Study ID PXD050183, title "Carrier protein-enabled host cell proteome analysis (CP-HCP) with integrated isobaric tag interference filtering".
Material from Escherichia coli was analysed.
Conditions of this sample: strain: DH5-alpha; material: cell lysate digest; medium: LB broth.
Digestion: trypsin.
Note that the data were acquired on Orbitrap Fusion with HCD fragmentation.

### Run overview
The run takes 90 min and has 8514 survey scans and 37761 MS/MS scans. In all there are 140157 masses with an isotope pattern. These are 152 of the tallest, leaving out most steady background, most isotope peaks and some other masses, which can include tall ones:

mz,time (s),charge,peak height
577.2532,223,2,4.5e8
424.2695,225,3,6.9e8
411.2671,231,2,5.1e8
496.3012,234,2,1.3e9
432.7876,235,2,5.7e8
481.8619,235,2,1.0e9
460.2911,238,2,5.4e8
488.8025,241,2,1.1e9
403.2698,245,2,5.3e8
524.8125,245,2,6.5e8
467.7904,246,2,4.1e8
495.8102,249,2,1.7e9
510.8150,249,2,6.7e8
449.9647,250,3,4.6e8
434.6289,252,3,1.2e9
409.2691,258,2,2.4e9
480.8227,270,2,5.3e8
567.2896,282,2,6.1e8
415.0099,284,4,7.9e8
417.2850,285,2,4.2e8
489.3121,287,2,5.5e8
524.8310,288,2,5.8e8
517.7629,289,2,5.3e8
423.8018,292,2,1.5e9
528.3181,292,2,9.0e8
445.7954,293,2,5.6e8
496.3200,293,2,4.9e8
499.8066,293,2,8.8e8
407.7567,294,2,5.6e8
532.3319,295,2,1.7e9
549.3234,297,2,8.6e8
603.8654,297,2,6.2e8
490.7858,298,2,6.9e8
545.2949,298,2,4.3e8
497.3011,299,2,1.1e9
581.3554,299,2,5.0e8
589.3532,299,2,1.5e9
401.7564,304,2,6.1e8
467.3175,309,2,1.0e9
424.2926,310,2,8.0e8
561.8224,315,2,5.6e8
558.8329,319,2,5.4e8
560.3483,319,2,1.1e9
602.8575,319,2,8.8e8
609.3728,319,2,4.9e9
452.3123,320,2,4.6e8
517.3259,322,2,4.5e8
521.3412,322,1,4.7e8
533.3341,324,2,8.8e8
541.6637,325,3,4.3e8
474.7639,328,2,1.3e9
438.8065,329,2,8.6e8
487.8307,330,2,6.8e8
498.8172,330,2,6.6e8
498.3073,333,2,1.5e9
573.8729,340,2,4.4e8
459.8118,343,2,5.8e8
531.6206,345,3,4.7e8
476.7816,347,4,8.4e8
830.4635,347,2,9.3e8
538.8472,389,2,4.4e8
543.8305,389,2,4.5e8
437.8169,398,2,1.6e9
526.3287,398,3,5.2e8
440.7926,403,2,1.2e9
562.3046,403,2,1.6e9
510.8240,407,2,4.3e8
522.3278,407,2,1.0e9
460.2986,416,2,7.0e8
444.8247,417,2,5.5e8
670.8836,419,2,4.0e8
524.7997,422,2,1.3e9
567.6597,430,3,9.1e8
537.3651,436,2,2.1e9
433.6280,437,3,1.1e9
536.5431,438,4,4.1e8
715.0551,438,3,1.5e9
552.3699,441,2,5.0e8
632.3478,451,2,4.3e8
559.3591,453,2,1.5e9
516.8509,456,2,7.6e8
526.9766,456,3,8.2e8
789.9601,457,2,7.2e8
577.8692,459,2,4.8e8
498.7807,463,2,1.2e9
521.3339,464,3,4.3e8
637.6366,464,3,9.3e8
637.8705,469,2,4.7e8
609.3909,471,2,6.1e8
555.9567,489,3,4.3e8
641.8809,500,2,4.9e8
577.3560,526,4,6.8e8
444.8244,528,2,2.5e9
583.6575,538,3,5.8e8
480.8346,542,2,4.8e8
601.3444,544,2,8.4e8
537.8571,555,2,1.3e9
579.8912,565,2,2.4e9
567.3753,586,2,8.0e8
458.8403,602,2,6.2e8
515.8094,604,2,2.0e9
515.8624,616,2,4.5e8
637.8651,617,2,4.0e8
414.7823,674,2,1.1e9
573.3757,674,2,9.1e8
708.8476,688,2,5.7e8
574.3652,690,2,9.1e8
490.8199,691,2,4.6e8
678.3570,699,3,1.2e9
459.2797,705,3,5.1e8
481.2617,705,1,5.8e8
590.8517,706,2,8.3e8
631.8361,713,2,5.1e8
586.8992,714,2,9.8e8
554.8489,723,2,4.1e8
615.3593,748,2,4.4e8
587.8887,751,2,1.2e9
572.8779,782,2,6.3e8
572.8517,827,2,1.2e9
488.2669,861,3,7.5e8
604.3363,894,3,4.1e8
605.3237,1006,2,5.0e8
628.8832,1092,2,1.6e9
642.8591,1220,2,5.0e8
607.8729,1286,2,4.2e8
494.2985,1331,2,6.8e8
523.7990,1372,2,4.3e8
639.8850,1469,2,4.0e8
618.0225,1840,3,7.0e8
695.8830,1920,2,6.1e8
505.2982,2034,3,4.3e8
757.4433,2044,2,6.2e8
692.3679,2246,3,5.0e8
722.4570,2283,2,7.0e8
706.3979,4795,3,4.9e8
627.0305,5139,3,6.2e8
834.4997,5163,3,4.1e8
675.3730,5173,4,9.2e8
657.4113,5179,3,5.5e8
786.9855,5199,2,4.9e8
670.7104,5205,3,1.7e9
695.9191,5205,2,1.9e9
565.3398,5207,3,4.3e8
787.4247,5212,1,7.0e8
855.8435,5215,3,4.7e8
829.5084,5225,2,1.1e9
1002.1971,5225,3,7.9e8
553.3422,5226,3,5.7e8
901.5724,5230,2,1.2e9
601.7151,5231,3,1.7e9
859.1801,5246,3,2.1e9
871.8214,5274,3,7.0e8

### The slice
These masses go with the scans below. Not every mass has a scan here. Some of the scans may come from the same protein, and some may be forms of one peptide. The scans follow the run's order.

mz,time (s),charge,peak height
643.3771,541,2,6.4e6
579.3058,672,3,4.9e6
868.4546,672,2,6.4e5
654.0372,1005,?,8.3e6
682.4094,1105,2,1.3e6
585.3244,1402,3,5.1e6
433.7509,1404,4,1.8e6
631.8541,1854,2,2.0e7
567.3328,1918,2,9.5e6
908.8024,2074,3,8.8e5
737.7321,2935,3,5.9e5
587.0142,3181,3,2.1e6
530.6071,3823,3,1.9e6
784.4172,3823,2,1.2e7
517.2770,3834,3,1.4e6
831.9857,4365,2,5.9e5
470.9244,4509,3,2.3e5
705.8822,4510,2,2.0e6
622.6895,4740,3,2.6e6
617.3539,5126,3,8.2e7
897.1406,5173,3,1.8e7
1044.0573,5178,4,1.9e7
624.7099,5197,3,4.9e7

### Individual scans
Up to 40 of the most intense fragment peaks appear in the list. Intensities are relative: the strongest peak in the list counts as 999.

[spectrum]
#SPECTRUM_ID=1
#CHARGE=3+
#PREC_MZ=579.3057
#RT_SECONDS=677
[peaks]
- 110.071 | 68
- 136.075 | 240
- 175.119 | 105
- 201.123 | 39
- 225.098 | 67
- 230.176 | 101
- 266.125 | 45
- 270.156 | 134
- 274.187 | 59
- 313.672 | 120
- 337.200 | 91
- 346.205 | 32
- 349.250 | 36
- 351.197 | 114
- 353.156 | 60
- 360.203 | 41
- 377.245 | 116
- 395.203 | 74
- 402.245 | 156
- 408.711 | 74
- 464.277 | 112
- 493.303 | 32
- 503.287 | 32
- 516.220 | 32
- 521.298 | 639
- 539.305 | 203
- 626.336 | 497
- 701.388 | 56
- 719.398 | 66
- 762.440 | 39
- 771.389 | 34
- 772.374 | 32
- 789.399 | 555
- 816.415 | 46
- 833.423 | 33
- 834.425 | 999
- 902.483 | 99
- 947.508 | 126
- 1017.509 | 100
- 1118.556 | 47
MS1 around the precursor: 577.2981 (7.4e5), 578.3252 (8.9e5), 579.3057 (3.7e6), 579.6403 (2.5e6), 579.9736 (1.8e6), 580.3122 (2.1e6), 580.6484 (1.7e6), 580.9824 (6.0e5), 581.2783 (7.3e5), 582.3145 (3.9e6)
Likeliest peptide: (+229.16)-FSGPTDIYSHQVR (prob. 99%)
From: Stringent starvation protein A (sspA, P0ACA5)
Assignments:
imm(H)	110.07
imm(Y)	136.08
y1	175.12
internal-SH	225.10
internal-HQ	266.13
y4(2+)	270.16
y2	274.19
y5(2+)	313.67
internal-SHQ	353.16
y6(2+)	395.20
y3	402.25
internal-YSHQ	516.22
y4	539.31
y5	626.34
b5-H2O	701.39
b5	719.40
y6-H2O	771.39
y6-NH3	772.37
y6	789.40
b6-H2O	816.42
b6	834.43
y7	902.48
b7	947.51
y8	1017.51
y9	1118.56

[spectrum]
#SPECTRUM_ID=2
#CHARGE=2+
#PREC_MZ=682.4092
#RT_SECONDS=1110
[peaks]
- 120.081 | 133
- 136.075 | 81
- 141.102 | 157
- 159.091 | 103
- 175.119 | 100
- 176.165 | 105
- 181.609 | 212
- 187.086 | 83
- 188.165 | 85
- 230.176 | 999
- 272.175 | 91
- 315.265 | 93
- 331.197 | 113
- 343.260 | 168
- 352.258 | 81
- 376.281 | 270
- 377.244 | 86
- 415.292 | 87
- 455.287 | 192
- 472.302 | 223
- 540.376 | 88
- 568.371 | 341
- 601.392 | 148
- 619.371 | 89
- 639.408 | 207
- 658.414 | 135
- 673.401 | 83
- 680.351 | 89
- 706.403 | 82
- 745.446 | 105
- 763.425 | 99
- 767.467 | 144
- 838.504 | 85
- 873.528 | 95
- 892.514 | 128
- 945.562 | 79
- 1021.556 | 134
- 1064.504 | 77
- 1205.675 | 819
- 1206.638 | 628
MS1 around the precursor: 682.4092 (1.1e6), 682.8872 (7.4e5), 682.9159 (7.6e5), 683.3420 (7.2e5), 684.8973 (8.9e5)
Likeliest peptide: (+229.16)-IEFSGPGAK(+229.16) (prob. 99%)
From: Stringent starvation protein A (sspA, P0ACA5)
Assignments:
imm(F)	120.08
a1	315.27
b1	343.26
y1	376.28
b2	472.30
y4	601.39
b3	619.37
y5	658.41
parent-H2O(2+)	673.40
b4	706.40
y6	745.45
b5	763.43
y7	892.51
y8	1021.56

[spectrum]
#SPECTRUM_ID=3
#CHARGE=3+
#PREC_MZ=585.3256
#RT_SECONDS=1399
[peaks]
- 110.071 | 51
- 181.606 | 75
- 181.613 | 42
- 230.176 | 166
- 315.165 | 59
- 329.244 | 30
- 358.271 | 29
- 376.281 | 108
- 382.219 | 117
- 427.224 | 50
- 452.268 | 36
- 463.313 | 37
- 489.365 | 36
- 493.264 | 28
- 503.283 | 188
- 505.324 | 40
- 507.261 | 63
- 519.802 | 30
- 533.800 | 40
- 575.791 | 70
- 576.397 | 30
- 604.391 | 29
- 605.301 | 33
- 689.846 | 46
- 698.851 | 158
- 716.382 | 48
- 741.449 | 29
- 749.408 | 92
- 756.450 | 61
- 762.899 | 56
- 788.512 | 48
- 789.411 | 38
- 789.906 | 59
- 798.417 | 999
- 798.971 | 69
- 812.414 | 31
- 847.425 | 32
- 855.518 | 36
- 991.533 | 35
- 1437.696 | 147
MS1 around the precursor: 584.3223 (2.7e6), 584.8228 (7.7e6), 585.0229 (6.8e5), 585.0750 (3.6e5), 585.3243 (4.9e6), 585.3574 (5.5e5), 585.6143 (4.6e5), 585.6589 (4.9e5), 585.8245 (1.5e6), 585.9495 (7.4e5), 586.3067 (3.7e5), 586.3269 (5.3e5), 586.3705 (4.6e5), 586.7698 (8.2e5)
Likeliest peptide: (+229.16)-GVSFEIEHVEK(+229.16) and a sodium ion in place of a proton (+21.982 Da), position not fixed by the fragments (prob. 90%)
From: Stringent starvation protein A (sspA, P0ACA5)
Assignments:
imm(H)	110.07
a2	358.27
y1	376.28
y6(2+)	503.28
y2	505.32
b8(2+)	575.79
y3	604.39
b10(2+)	689.85
y4	741.45
b5	749.41

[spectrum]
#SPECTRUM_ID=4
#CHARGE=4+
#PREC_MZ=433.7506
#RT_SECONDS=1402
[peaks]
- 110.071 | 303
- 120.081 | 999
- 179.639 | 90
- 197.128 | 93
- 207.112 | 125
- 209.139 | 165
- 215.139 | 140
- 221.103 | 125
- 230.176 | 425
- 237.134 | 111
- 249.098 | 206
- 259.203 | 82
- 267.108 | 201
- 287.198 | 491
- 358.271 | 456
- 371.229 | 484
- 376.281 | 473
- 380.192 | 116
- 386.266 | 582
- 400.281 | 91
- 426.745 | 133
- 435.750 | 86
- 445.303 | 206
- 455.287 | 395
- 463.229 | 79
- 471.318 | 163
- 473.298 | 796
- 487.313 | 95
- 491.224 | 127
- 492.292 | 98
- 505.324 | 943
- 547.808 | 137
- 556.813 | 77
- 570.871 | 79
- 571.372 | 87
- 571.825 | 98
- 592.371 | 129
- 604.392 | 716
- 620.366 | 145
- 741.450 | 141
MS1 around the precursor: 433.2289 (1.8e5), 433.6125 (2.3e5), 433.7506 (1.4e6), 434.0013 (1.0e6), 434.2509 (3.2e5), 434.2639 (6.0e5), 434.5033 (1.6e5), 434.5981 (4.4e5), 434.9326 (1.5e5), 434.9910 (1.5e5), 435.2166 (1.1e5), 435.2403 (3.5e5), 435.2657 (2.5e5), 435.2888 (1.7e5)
Compared with scan 3, this peptide measures about 21.98 Da lighter. Recurring here: that scan's y1, y2, y3 and y4. Moved by the same mass, divided by the ion's charge: that scan's y6(2+) to 492.29.
Likeliest peptide: (+229.16)-GVSFEIEHVEK(+229.16) (prob. 99%)
From: Stringent starvation protein A (sspA, P0ACA5)
Assignments:
imm(H)	110.07
imm(F)	120.08
internal-HV-CO	209.14
internal-HV	237.13
internal-EH-H2O	249.10
a1	259.20
internal-EH	267.11
b1	287.20
a2	358.27
y4(2+)	371.23
y1	376.28
b2	386.27
y5-H2O(2+)	426.75
y5(2+)	435.75
a3	445.30
b3-H2O	455.29
b3	473.30
y2-H2O	487.31
y6(2+)	492.29
y2	505.32
y7-H2O(2+)	547.81
y7(2+)	556.81
a4	592.37
y3	604.39
b4	620.37
y4	741.45

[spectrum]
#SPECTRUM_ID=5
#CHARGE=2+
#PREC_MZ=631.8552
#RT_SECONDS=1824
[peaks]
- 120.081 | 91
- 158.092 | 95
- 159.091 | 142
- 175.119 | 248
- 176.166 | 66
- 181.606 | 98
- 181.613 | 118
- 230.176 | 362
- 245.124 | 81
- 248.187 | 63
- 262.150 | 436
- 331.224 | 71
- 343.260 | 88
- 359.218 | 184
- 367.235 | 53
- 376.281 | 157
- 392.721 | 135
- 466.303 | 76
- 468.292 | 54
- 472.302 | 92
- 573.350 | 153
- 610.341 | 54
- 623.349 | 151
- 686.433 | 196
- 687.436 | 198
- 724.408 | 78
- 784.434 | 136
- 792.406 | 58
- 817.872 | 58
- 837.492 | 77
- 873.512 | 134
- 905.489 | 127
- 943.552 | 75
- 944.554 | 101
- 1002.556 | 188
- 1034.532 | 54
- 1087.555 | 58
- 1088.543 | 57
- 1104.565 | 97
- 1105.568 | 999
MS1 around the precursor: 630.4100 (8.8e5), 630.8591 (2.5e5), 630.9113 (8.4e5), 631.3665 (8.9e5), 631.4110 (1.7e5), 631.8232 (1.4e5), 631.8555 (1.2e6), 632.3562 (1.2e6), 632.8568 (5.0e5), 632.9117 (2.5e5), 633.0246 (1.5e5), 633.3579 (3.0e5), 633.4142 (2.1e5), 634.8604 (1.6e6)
Likeliest peptide: (+229.16)-ELTLWESR (prob. 98%)
From: Stringent starvation protein A (sspA, P0ACA5)
Assignments:
y1-NH3	158.09
imm(W)	159.09
y1	175.12
y2-NH3	245.12
y2	262.15
a1	331.22
b1	359.22
b2	472.30
b3	573.35
parent-NH3(2+)	623.35
b4	686.43

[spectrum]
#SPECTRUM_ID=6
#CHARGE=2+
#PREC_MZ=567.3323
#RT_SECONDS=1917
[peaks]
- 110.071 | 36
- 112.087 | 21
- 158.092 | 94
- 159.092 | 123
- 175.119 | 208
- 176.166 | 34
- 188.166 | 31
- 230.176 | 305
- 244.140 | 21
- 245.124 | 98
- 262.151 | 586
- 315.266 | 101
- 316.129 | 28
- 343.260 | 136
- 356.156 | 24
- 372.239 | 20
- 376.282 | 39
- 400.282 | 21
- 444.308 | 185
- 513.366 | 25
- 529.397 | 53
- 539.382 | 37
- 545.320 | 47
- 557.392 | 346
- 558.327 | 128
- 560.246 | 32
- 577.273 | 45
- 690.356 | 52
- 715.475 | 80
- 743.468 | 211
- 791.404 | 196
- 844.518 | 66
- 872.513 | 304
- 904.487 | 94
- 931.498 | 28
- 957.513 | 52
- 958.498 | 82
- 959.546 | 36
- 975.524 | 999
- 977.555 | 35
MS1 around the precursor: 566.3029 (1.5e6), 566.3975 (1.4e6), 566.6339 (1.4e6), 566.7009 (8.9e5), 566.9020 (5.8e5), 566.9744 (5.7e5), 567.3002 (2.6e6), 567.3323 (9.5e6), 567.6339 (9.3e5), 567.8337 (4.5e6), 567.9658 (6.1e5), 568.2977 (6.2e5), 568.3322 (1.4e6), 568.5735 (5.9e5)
Against scan 5, this peptide measures about 129.05 Da lighter. Shared peaks include that scan's y1 and y2. Shifted by that mass: scan 5's b2 to 343.26 (b1 here), b3 to 444.31 (b2 here), b4 to 557.39 (b3 here).
Likeliest peptide: (+229.16)-LTLWESR (prob. 99%)
From: Stringent starvation protein A (sspA, P0ACA5)
Assignments:
imm(R-NH3)	112.09
y1-NH3	158.09
imm(W)	159.09
y1	175.12
y2-H2O	244.14
y2-NH3	245.12
y2	262.15
a1	315.27
internal-WE	316.13
b1	343.26
b2	444.31
a3	529.40
b3-H2O	539.38
b3	557.39
parent-H2O(2+)	558.33
y4-NH3	560.25
y4	577.27
y5	690.36
a4	715.48
b4	743.47
y6	791.40
a5	844.52
b5	872.51
b6	959.55

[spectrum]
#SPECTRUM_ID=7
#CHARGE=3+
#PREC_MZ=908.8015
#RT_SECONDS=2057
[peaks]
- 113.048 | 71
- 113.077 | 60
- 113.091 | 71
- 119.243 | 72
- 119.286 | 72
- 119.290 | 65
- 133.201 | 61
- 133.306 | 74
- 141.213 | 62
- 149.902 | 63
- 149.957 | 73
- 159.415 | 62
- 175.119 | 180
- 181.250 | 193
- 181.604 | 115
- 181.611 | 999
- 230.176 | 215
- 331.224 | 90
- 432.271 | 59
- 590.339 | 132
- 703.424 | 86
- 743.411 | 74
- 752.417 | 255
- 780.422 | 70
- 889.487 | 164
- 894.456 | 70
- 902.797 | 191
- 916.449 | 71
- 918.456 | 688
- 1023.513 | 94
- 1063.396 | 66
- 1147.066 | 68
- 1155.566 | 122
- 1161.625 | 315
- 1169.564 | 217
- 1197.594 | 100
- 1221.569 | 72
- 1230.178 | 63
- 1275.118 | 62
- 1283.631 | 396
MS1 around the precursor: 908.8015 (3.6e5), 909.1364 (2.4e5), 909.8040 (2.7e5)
Likeliest peptide: (+229.16)-TTGTLADGC(+57.02)DVSRPGNLTYEIVR (prob. 99%)
From: L-threonine dehydratase catabolic TdcB (tdcB, P0AGF8)
Assignments:
y1	175.12
b1	331.22
b2	432.27
b4	590.34
b5	703.42
y13-H2O(2+)	743.41
y13(2+)	752.42
y6	780.42
b7	889.49
parent-H2O(3+)	902.80
b16(2+)	916.45
y16(2+)	918.46
b18(2+)	1023.51
y21(2+)	1147.07
y10	1161.63
b20(2+)	1169.56
y22(2+)	1197.59
b10	1221.57

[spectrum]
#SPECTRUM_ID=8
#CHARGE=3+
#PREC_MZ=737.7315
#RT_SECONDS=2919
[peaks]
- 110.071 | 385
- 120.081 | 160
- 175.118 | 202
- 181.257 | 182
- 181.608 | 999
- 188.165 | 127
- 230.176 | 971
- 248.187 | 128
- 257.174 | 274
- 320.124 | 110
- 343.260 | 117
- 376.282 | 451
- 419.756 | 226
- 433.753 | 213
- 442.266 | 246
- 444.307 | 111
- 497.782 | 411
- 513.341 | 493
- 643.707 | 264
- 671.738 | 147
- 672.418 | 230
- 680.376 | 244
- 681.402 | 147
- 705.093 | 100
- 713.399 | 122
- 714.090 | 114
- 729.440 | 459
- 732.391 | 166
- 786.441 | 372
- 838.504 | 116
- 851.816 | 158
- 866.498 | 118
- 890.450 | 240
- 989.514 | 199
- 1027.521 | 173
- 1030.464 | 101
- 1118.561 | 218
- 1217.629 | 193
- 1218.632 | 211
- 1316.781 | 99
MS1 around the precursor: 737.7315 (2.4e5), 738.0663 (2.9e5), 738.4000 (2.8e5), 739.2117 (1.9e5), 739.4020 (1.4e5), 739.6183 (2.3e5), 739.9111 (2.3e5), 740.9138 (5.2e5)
Likeliest peptide: no confident match

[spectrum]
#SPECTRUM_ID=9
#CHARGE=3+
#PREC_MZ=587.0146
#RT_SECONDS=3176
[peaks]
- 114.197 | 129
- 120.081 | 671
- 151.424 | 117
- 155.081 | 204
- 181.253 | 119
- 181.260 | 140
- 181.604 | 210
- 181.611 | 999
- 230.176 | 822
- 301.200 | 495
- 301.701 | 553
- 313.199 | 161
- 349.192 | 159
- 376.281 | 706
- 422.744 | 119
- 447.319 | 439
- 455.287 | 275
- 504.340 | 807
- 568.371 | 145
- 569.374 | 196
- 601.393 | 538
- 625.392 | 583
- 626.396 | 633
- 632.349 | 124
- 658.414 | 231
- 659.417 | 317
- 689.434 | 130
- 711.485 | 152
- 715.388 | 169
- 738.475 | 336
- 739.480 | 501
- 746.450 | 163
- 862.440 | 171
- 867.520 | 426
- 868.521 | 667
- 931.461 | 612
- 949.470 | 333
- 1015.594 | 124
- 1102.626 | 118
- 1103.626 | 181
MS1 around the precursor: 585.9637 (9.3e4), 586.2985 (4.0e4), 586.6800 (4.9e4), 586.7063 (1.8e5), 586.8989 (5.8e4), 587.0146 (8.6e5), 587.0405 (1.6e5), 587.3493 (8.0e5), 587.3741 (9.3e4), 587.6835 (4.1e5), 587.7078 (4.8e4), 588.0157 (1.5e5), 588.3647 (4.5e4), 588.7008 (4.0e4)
Compared with scan 2, the neutral mass is about 395.22 Da heavier. Recurring here: scan 2's y1, y4 and y5. Moved by the same mass: that scan's b1 to 738.48 (b5 here), b2 to 867.52 (b6 here).
Likeliest peptide: (+229.16)-PQLGIEFSGPGAK(+229.16) (prob. 99%)
From: Stringent starvation protein A (sspA, P0ACA5)
Assignments:
imm(F)	120.08
internal-GP	155.08
y4(2+)	301.20
y1	376.28
y2	447.32
b2	455.29
y3	504.34
b3	568.37
y4	601.39
b4	625.39
y5	658.41
b5	738.48
b6	867.52

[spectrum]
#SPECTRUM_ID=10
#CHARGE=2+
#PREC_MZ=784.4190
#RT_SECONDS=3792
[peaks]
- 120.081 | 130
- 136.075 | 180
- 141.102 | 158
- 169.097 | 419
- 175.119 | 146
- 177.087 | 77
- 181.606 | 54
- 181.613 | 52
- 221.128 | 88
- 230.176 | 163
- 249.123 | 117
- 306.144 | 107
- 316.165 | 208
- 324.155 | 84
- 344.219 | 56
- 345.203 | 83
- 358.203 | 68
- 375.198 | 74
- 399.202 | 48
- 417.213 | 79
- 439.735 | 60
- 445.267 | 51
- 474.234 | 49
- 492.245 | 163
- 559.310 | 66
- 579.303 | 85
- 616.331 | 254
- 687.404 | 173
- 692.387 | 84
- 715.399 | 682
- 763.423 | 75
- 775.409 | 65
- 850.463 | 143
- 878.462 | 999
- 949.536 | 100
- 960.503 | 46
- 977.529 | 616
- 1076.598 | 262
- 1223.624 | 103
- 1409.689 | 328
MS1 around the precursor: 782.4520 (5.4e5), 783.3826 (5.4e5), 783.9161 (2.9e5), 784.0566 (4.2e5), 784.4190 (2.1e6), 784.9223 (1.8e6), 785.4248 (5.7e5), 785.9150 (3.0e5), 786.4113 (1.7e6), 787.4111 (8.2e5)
Likeliest peptide: (+229.16)-DSFLASLTEAER (prob. 90%)
From: Stringent starvation protein A (sspA, P0ACA5)
Assignments:
imm(F)	120.08
y1	175.12
b1	345.20
y3	375.20
b3	579.30
b4	692.39
b5	763.42
parent-H2O(2+)	775.41
b6	850.46
y11	1223.62

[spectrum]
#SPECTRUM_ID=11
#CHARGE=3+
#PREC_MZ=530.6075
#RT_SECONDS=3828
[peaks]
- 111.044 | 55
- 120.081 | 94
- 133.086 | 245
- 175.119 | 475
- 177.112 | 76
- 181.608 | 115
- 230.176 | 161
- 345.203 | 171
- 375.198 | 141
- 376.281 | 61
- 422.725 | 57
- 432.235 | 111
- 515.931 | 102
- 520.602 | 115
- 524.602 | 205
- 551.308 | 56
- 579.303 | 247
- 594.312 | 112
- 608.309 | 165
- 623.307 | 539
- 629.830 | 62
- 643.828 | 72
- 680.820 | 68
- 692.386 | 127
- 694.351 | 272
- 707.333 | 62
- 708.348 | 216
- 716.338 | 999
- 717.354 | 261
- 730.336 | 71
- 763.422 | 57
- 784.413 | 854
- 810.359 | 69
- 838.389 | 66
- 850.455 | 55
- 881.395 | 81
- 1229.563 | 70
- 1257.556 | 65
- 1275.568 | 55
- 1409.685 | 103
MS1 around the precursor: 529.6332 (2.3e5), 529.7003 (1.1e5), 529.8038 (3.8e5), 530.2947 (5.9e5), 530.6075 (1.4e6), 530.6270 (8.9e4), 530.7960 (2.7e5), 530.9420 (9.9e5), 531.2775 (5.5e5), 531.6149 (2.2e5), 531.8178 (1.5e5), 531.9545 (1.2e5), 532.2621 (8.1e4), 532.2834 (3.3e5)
Compared with scan 10, this peptide measures about 21.98 Da heavier. The peaks in common include scan 10's b1, b3, b4, b5, b6, y1 and y3.
Likeliest peptide: (+229.16)-DSFLASLTEAER + a sodium ion in place of a proton (+21.982 Da) (site open) (prob. 90%)
From: Stringent starvation protein A (sspA, P0ACA5)
Assignments:
imm(F)	120.08
y1	175.12
b1	345.20
y3	375.20
b2	432.24
parent-H2O(3+)	524.60
a3	551.31
b3	579.30
y11(2+)	623.31
b4	692.39
b5	763.42
y7-NH3	810.36
b6	850.46
y8-NH3	881.40

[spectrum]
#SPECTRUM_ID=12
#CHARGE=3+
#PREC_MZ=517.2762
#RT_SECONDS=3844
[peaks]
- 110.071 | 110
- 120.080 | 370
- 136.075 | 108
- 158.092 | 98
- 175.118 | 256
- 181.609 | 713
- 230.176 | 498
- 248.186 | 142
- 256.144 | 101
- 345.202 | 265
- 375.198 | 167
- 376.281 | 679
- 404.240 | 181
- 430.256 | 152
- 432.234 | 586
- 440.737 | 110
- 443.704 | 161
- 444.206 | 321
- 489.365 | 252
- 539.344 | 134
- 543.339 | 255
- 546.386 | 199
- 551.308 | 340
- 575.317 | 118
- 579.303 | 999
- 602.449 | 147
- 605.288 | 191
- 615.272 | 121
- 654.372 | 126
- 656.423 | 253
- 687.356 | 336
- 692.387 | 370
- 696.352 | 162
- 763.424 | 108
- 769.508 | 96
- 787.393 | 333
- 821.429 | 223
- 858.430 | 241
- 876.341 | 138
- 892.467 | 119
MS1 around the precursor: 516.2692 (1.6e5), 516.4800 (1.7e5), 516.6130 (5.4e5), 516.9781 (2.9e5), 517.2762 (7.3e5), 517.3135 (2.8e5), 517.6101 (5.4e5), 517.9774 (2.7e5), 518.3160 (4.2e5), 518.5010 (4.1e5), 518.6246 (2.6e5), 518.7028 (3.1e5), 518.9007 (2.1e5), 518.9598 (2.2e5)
Compared with scan 10, the neutral mass is about 18.02 Da lighter. The peaks in common include that scan's b1, b3, b4, b5, y1 and y3.
Likeliest peptide: (+229.16)-DSFLAS(-18.01)LTEAER (prob. 75%) or (+229.16)-DSFLASLT(-18.01)EAER (prob. 5%)
From: Stringent starvation protein A (sspA, P0ACA5)
Assignments, assuming the first:
imm(F)	120.08
y1-NH3	158.09
y1	175.12
b1	345.20
y3	375.20
a2	404.24
b2	432.23
a3	551.31
b3	579.30
y5	605.29
b4	692.39
b5	763.42
y7	787.39
y8	858.43

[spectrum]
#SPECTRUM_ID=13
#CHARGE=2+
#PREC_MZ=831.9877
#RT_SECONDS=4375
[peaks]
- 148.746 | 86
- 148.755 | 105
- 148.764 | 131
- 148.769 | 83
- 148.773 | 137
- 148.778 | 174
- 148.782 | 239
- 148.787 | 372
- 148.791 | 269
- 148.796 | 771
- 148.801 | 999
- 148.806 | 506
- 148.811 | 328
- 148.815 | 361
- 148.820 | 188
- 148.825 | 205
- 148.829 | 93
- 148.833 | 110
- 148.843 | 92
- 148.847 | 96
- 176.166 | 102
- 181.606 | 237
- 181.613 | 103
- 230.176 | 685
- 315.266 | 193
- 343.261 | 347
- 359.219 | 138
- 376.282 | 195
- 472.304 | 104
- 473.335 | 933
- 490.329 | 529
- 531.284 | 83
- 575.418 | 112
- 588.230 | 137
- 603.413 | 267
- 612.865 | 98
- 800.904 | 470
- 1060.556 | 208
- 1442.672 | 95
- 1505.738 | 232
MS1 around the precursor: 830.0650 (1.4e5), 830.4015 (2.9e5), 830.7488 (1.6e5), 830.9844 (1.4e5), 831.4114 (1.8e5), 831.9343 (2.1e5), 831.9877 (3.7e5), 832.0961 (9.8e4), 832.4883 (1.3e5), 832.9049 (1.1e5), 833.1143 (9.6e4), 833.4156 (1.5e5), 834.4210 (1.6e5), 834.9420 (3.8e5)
Likeliest peptide: (+229.16)-IFIPPYDDPK(+229.16) (prob. 98%)
From: L-threonine dehydratase catabolic TdcB (tdcB, P0AGF8)
Assignments:
a1	315.27
b1	343.26
y1	376.28
y2	473.34
b2	490.33
a3	575.42
b3	603.41
y7	1060.56

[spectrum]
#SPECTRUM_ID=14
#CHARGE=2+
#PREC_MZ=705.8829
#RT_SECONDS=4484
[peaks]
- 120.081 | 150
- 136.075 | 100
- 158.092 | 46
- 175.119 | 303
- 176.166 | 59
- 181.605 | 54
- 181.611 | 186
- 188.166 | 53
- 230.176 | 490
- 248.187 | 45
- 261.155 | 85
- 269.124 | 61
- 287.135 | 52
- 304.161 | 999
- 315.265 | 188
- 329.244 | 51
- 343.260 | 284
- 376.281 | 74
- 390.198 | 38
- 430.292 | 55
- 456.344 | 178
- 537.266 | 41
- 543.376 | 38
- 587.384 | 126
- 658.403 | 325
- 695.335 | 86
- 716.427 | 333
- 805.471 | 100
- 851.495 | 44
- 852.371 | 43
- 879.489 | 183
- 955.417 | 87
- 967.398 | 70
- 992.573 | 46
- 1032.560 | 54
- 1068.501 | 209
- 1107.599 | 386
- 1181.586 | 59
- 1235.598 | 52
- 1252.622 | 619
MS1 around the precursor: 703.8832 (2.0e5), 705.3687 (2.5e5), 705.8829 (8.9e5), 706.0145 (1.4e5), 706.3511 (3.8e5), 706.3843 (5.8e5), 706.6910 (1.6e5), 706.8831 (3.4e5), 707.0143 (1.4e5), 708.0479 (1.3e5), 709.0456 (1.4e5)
Likeliest peptide: (+229.16)-IIMEYLDER (prob. 99%)
From: Stringent starvation protein A (sspA, P0ACA5)
Assignments:
imm(Y)	136.08
y1-NH3	158.09
y1	175.12
y2-NH3	287.14
y2	304.16
a1	315.27
b1	343.26
b2	456.34
b3	587.38
y5	695.34
b4	716.43
a5	851.50
b5	879.49
y7	955.42
b6	992.57
y8	1068.50
b7	1107.60

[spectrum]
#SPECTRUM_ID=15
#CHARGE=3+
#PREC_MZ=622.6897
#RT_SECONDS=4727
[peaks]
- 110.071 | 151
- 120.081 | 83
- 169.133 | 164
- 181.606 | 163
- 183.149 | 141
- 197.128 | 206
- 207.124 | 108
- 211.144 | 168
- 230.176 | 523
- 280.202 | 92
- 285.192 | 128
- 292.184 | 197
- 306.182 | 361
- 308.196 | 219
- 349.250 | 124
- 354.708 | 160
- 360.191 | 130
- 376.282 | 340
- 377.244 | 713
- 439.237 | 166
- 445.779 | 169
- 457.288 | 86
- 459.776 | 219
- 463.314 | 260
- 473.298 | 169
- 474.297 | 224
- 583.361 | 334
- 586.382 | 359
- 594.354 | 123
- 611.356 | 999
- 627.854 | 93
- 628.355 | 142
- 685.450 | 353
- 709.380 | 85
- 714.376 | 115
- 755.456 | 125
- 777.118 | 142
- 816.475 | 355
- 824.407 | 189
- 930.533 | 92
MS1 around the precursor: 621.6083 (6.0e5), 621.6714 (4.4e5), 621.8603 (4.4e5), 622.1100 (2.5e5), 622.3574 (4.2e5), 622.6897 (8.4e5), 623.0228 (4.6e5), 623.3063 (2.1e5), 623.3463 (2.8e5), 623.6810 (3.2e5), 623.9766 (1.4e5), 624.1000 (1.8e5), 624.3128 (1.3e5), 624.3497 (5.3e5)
Likeliest peptide: (+229.16)-FPHPPLM(+15.99)PVYPVAR (prob. 85%)
From: Stringent starvation protein A (sspA, P0ACA5)
Assignments:
imm(H)	110.07
imm(F)	120.08
b3(2+)	306.18
a1	349.25
b4(2+)	354.71
b1	377.24
b6(2+)	459.78
b2	474.30
a3	583.36
b3	611.36
y11(2+)	628.36
Likely also present: (+229.16)-TAALVMNIDDMSK(+229.16) (3+), giving y1 376.28, y2 463.31, b3 473.30, b4 586.38, y3 594.35, b5 685.45, y4 709.38, y5 824.41, b7 930.53

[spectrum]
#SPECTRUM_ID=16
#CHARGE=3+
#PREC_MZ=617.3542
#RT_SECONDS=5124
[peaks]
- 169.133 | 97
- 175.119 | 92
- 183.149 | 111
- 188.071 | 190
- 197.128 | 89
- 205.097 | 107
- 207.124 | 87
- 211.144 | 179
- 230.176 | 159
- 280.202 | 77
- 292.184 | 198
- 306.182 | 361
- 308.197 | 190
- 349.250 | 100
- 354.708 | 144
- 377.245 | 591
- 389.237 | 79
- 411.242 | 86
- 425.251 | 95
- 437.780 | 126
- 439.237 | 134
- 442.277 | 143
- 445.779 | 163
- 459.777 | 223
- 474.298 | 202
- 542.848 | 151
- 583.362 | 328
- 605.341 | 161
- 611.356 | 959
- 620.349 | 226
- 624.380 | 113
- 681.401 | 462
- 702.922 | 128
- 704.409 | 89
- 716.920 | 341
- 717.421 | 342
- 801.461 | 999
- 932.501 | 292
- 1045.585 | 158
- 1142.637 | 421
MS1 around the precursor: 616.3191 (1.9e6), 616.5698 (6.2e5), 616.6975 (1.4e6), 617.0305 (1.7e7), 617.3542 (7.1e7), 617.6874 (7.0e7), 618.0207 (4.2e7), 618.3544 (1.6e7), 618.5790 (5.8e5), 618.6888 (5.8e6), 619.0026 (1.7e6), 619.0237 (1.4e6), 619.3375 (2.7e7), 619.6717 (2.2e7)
Against scan 15, the neutral mass is about 16.01 Da lighter. The peaks in common include scan 15's b3, b3(2+), b4(2+) and b6(2+). Shifted by that mass, divided by the ion's charge: that scan's y11(2+) to 620.35.
Likeliest peptide: (+229.16)-FPHPPLMPVYPVAR (prob. 99%)
From: Stringent starvation protein A (sspA, P0ACA5)
Assignments:
internal-PV-CO	169.13
y1	175.12
internal-PL-CO	183.15
internal-PV	197.13
internal-PL	211.14
b3(2+)	306.18
internal-PPL	308.20
b4(2+)	354.71
y4-NH3	425.25
internal-PPLM	439.24
y4	442.28
b6(2+)	459.78
y5	605.34
b3	611.36
y11(2+)	620.35
y6	704.41
y7	801.46
y8	932.50
y9	1045.59
y10	1142.64

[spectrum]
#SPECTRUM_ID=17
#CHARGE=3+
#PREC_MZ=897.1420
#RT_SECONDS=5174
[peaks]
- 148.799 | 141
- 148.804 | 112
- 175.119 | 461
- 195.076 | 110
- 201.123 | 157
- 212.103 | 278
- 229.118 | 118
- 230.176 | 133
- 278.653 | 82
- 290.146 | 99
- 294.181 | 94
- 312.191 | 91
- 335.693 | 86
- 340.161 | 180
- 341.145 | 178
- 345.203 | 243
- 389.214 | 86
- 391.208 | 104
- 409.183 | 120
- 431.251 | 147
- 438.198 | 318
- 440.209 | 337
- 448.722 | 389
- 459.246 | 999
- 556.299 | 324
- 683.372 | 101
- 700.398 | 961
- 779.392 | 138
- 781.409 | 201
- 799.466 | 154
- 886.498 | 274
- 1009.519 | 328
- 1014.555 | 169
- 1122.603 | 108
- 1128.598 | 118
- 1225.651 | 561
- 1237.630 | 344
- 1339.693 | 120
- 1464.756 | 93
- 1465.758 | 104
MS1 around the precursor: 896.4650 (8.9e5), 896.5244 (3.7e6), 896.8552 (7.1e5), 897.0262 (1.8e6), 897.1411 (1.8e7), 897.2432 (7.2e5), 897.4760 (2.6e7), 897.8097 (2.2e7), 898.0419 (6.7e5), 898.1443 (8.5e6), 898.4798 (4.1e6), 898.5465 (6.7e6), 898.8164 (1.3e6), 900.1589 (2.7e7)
Likeliest peptide: (+229.16)-DNPPQDLIDLNPNQSVPTLVDR (prob. 99%)
From: Stringent starvation protein A (sspA, P0ACA5)
Assignments:
y1	175.12
internal-DL-CO	201.12
internal-NP	212.10
internal-DL	229.12
y2	290.15
internal-PTL-H2O	294.18
internal-PTL	312.19
internal-PNQ	340.16
internal-PQD	341.15
y3	389.21
internal-PPQD	438.20
y6-NH3	683.37
y6	700.40
b5	781.41
y7	799.47
y8	886.50
b7	1009.52
y9	1014.56
b8	1122.60
y10	1128.60
y11	1225.65
b9	1237.63
y12	1339.69
b11	1464.76
b11 M+1	1465.76

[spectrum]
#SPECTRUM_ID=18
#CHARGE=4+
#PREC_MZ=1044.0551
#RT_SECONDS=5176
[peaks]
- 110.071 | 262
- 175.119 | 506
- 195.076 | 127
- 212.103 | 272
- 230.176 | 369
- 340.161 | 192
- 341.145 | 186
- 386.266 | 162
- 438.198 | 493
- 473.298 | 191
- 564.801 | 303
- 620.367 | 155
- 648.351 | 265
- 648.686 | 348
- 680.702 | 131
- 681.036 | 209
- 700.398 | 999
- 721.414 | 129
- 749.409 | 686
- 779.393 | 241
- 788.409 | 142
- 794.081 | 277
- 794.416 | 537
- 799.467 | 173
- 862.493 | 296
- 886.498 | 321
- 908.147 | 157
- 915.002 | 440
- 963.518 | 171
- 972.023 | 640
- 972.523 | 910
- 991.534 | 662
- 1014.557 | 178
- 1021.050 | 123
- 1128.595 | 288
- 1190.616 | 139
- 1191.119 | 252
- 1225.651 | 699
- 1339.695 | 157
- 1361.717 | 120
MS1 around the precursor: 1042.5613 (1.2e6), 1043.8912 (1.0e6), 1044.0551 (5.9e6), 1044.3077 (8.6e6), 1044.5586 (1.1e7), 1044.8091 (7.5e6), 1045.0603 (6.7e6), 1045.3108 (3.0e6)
Compared with scan 17, the neutral mass is about 1483.79 Da heavier. The peaks in common include that scan's y1, y6, y7, y8, y9, y11 and y12.
Likeliest peptide: (+229.16)-GVSFEIEHVEK(+229.16)DNPPQDLIDLNPNQSVPTLVDR (prob. 99%)
From: Stringent starvation protein A (sspA, P0ACA5)
Assignments:
imm(H)	110.07
y1	175.12
internal-NP	212.10
internal-PNQ	340.16
internal-PQD	341.15
b2	386.27
internal-PPQD	438.20
b3	473.30
b8(2+)	564.80
b4	620.37
b13(3+)	648.35
b13(3+) M+1	648.69
b14(3+)	680.70
b14(3+) M+1	681.04
y6	700.40
a5	721.41
b5	749.41
b17(3+)	794.08
b17(3+) M+1	794.42
y7	799.47
b6	862.49
y8	886.50
b12(2+)	915.00
b13-NH3(2+)	963.52
b13(2+)	972.02
b13(2+) M+1	972.52
b7	991.53
y9	1014.56
b8	1128.60
b17(2+)	1190.62
b17(2+) M+1	1191.12
y11	1225.65
y12	1339.70

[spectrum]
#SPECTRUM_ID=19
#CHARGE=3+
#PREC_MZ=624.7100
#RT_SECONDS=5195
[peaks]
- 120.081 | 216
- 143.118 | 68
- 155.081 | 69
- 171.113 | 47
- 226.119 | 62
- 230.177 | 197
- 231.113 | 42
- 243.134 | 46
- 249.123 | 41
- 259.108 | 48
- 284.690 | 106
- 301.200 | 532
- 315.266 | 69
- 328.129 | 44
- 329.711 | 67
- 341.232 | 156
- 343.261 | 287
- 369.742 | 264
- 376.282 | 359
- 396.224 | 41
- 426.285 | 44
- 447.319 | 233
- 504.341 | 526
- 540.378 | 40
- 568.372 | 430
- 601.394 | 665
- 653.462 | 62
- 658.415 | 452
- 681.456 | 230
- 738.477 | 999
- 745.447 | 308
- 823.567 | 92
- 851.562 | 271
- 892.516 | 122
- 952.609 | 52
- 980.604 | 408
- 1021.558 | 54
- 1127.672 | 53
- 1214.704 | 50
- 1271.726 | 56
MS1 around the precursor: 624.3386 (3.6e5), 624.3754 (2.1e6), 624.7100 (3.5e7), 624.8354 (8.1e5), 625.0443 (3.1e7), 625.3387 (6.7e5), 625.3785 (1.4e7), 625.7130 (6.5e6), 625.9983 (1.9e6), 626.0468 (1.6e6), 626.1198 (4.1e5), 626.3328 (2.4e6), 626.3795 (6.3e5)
Compared with scan 9, this peptide measures about 113.09 Da heavier. Shared peaks include scan 9's y1, y2, y3, y4, y4(2+) and y5. Moved by the same mass: that scan's b2 to 568.37 (b3 here), b3 to 681.46 (b4 here), b4 to 738.48 (b5 here), b5 to 851.56 (b6 here), b6 to 980.60 (b7 here).
Likeliest peptide: (+229.16)-LPQLGIEFSGPGAK(+229.16) (prob. 99%)
From: Stringent starvation protein A (sspA, P0ACA5)
Assignments:
imm(F)	120.08
internal-LG-CO	143.12
internal-GP	155.08
internal-LG	171.11
internal-PQ	226.12
internal-IE	243.13
y4(2+)	301.20
a1	315.27
y5(2+)	329.71
b1	343.26
y1	376.28
y2	447.32
y3	504.34
a3	540.38
b3	568.37
y4	601.39
a4	653.46
y5	658.42
b4	681.46
b5	738.48
y6	745.45
a6	823.57
b6	851.56
y7	892.52
a7	952.61
b7	980.60
y8	1021.56
b8	1127.67
b9	1214.70
b10	1271.73

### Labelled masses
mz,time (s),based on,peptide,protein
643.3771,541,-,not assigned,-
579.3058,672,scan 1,(+229.16)-FSGPTDIYSHQVR,sspA
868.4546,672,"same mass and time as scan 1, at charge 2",(+229.16)-FSGPTDIYSHQVR,sspA
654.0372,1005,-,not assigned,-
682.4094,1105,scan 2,(+229.16)-IEFSGPGAK(+229.16),sspA
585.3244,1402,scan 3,"(+229.16)-GVSFEIEHVEK(+229.16) plus a sodium ion in place of a proton (+21.982 Da), site not determined",sspA
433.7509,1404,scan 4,(+229.16)-GVSFEIEHVEK(+229.16),sspA
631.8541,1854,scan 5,(+229.16)-ELTLWESR,sspA
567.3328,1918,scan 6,(+229.16)-LTLWESR,sspA
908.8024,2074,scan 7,(+229.16)-TTGTLADGC(+57.02)DVSRPGNLTYEIVR,tdcB
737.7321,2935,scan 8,not assigned,-
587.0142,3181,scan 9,(+229.16)-PQLGIEFSGPGAK(+229.16),sspA
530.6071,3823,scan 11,(+229.16)-DSFLASLTEAER + a sodium ion in place of a proton (+21.982 Da) (site open),sspA
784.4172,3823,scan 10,(+229.16)-DSFLASLTEAER,sspA
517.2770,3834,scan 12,(+229.16)-DSFLAS(-18.01)LTEAER (site uncertain),sspA
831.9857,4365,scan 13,(+229.16)-IFIPPYDDPK(+229.16),tdcB
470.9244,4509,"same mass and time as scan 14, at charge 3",(+229.16)-IIMEYLDER,sspA
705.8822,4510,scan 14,(+229.16)-IIMEYLDER,sspA
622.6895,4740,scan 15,(+229.16)-FPHPPLM(+15.99)PVYPVAR,sspA
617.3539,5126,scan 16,(+229.16)-FPHPPLMPVYPVAR,sspA
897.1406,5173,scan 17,(+229.16)-DNPPQDLIDLNPNQSVPTLVDR,sspA
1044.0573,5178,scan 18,(+229.16)-GVSFEIEHVEK(+229.16)DNPPQDLIDLNPNQSVPTLVDR,sspA
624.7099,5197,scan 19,(+229.16)-LPQLGIEFSGPGAK(+229.16),sspA

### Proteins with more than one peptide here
- Scans 1, 2, 3, 4, 5, 6, 9, 10, 11, 12, 14, 15, 16, 17, 18 and 19: 12 peptides of Stringent starvation protein A (sspA, P0ACA5). These scans cover residues 14-26, 33-96, 168-181 and 194-205 of its 212 residues.
- Scans 7 and 13: 2 peptides of L-threonine dehydratase catabolic TdcB (tdcB, P0AGF8). These scans cover residues 148-157 and 230-252 of its 329 residues.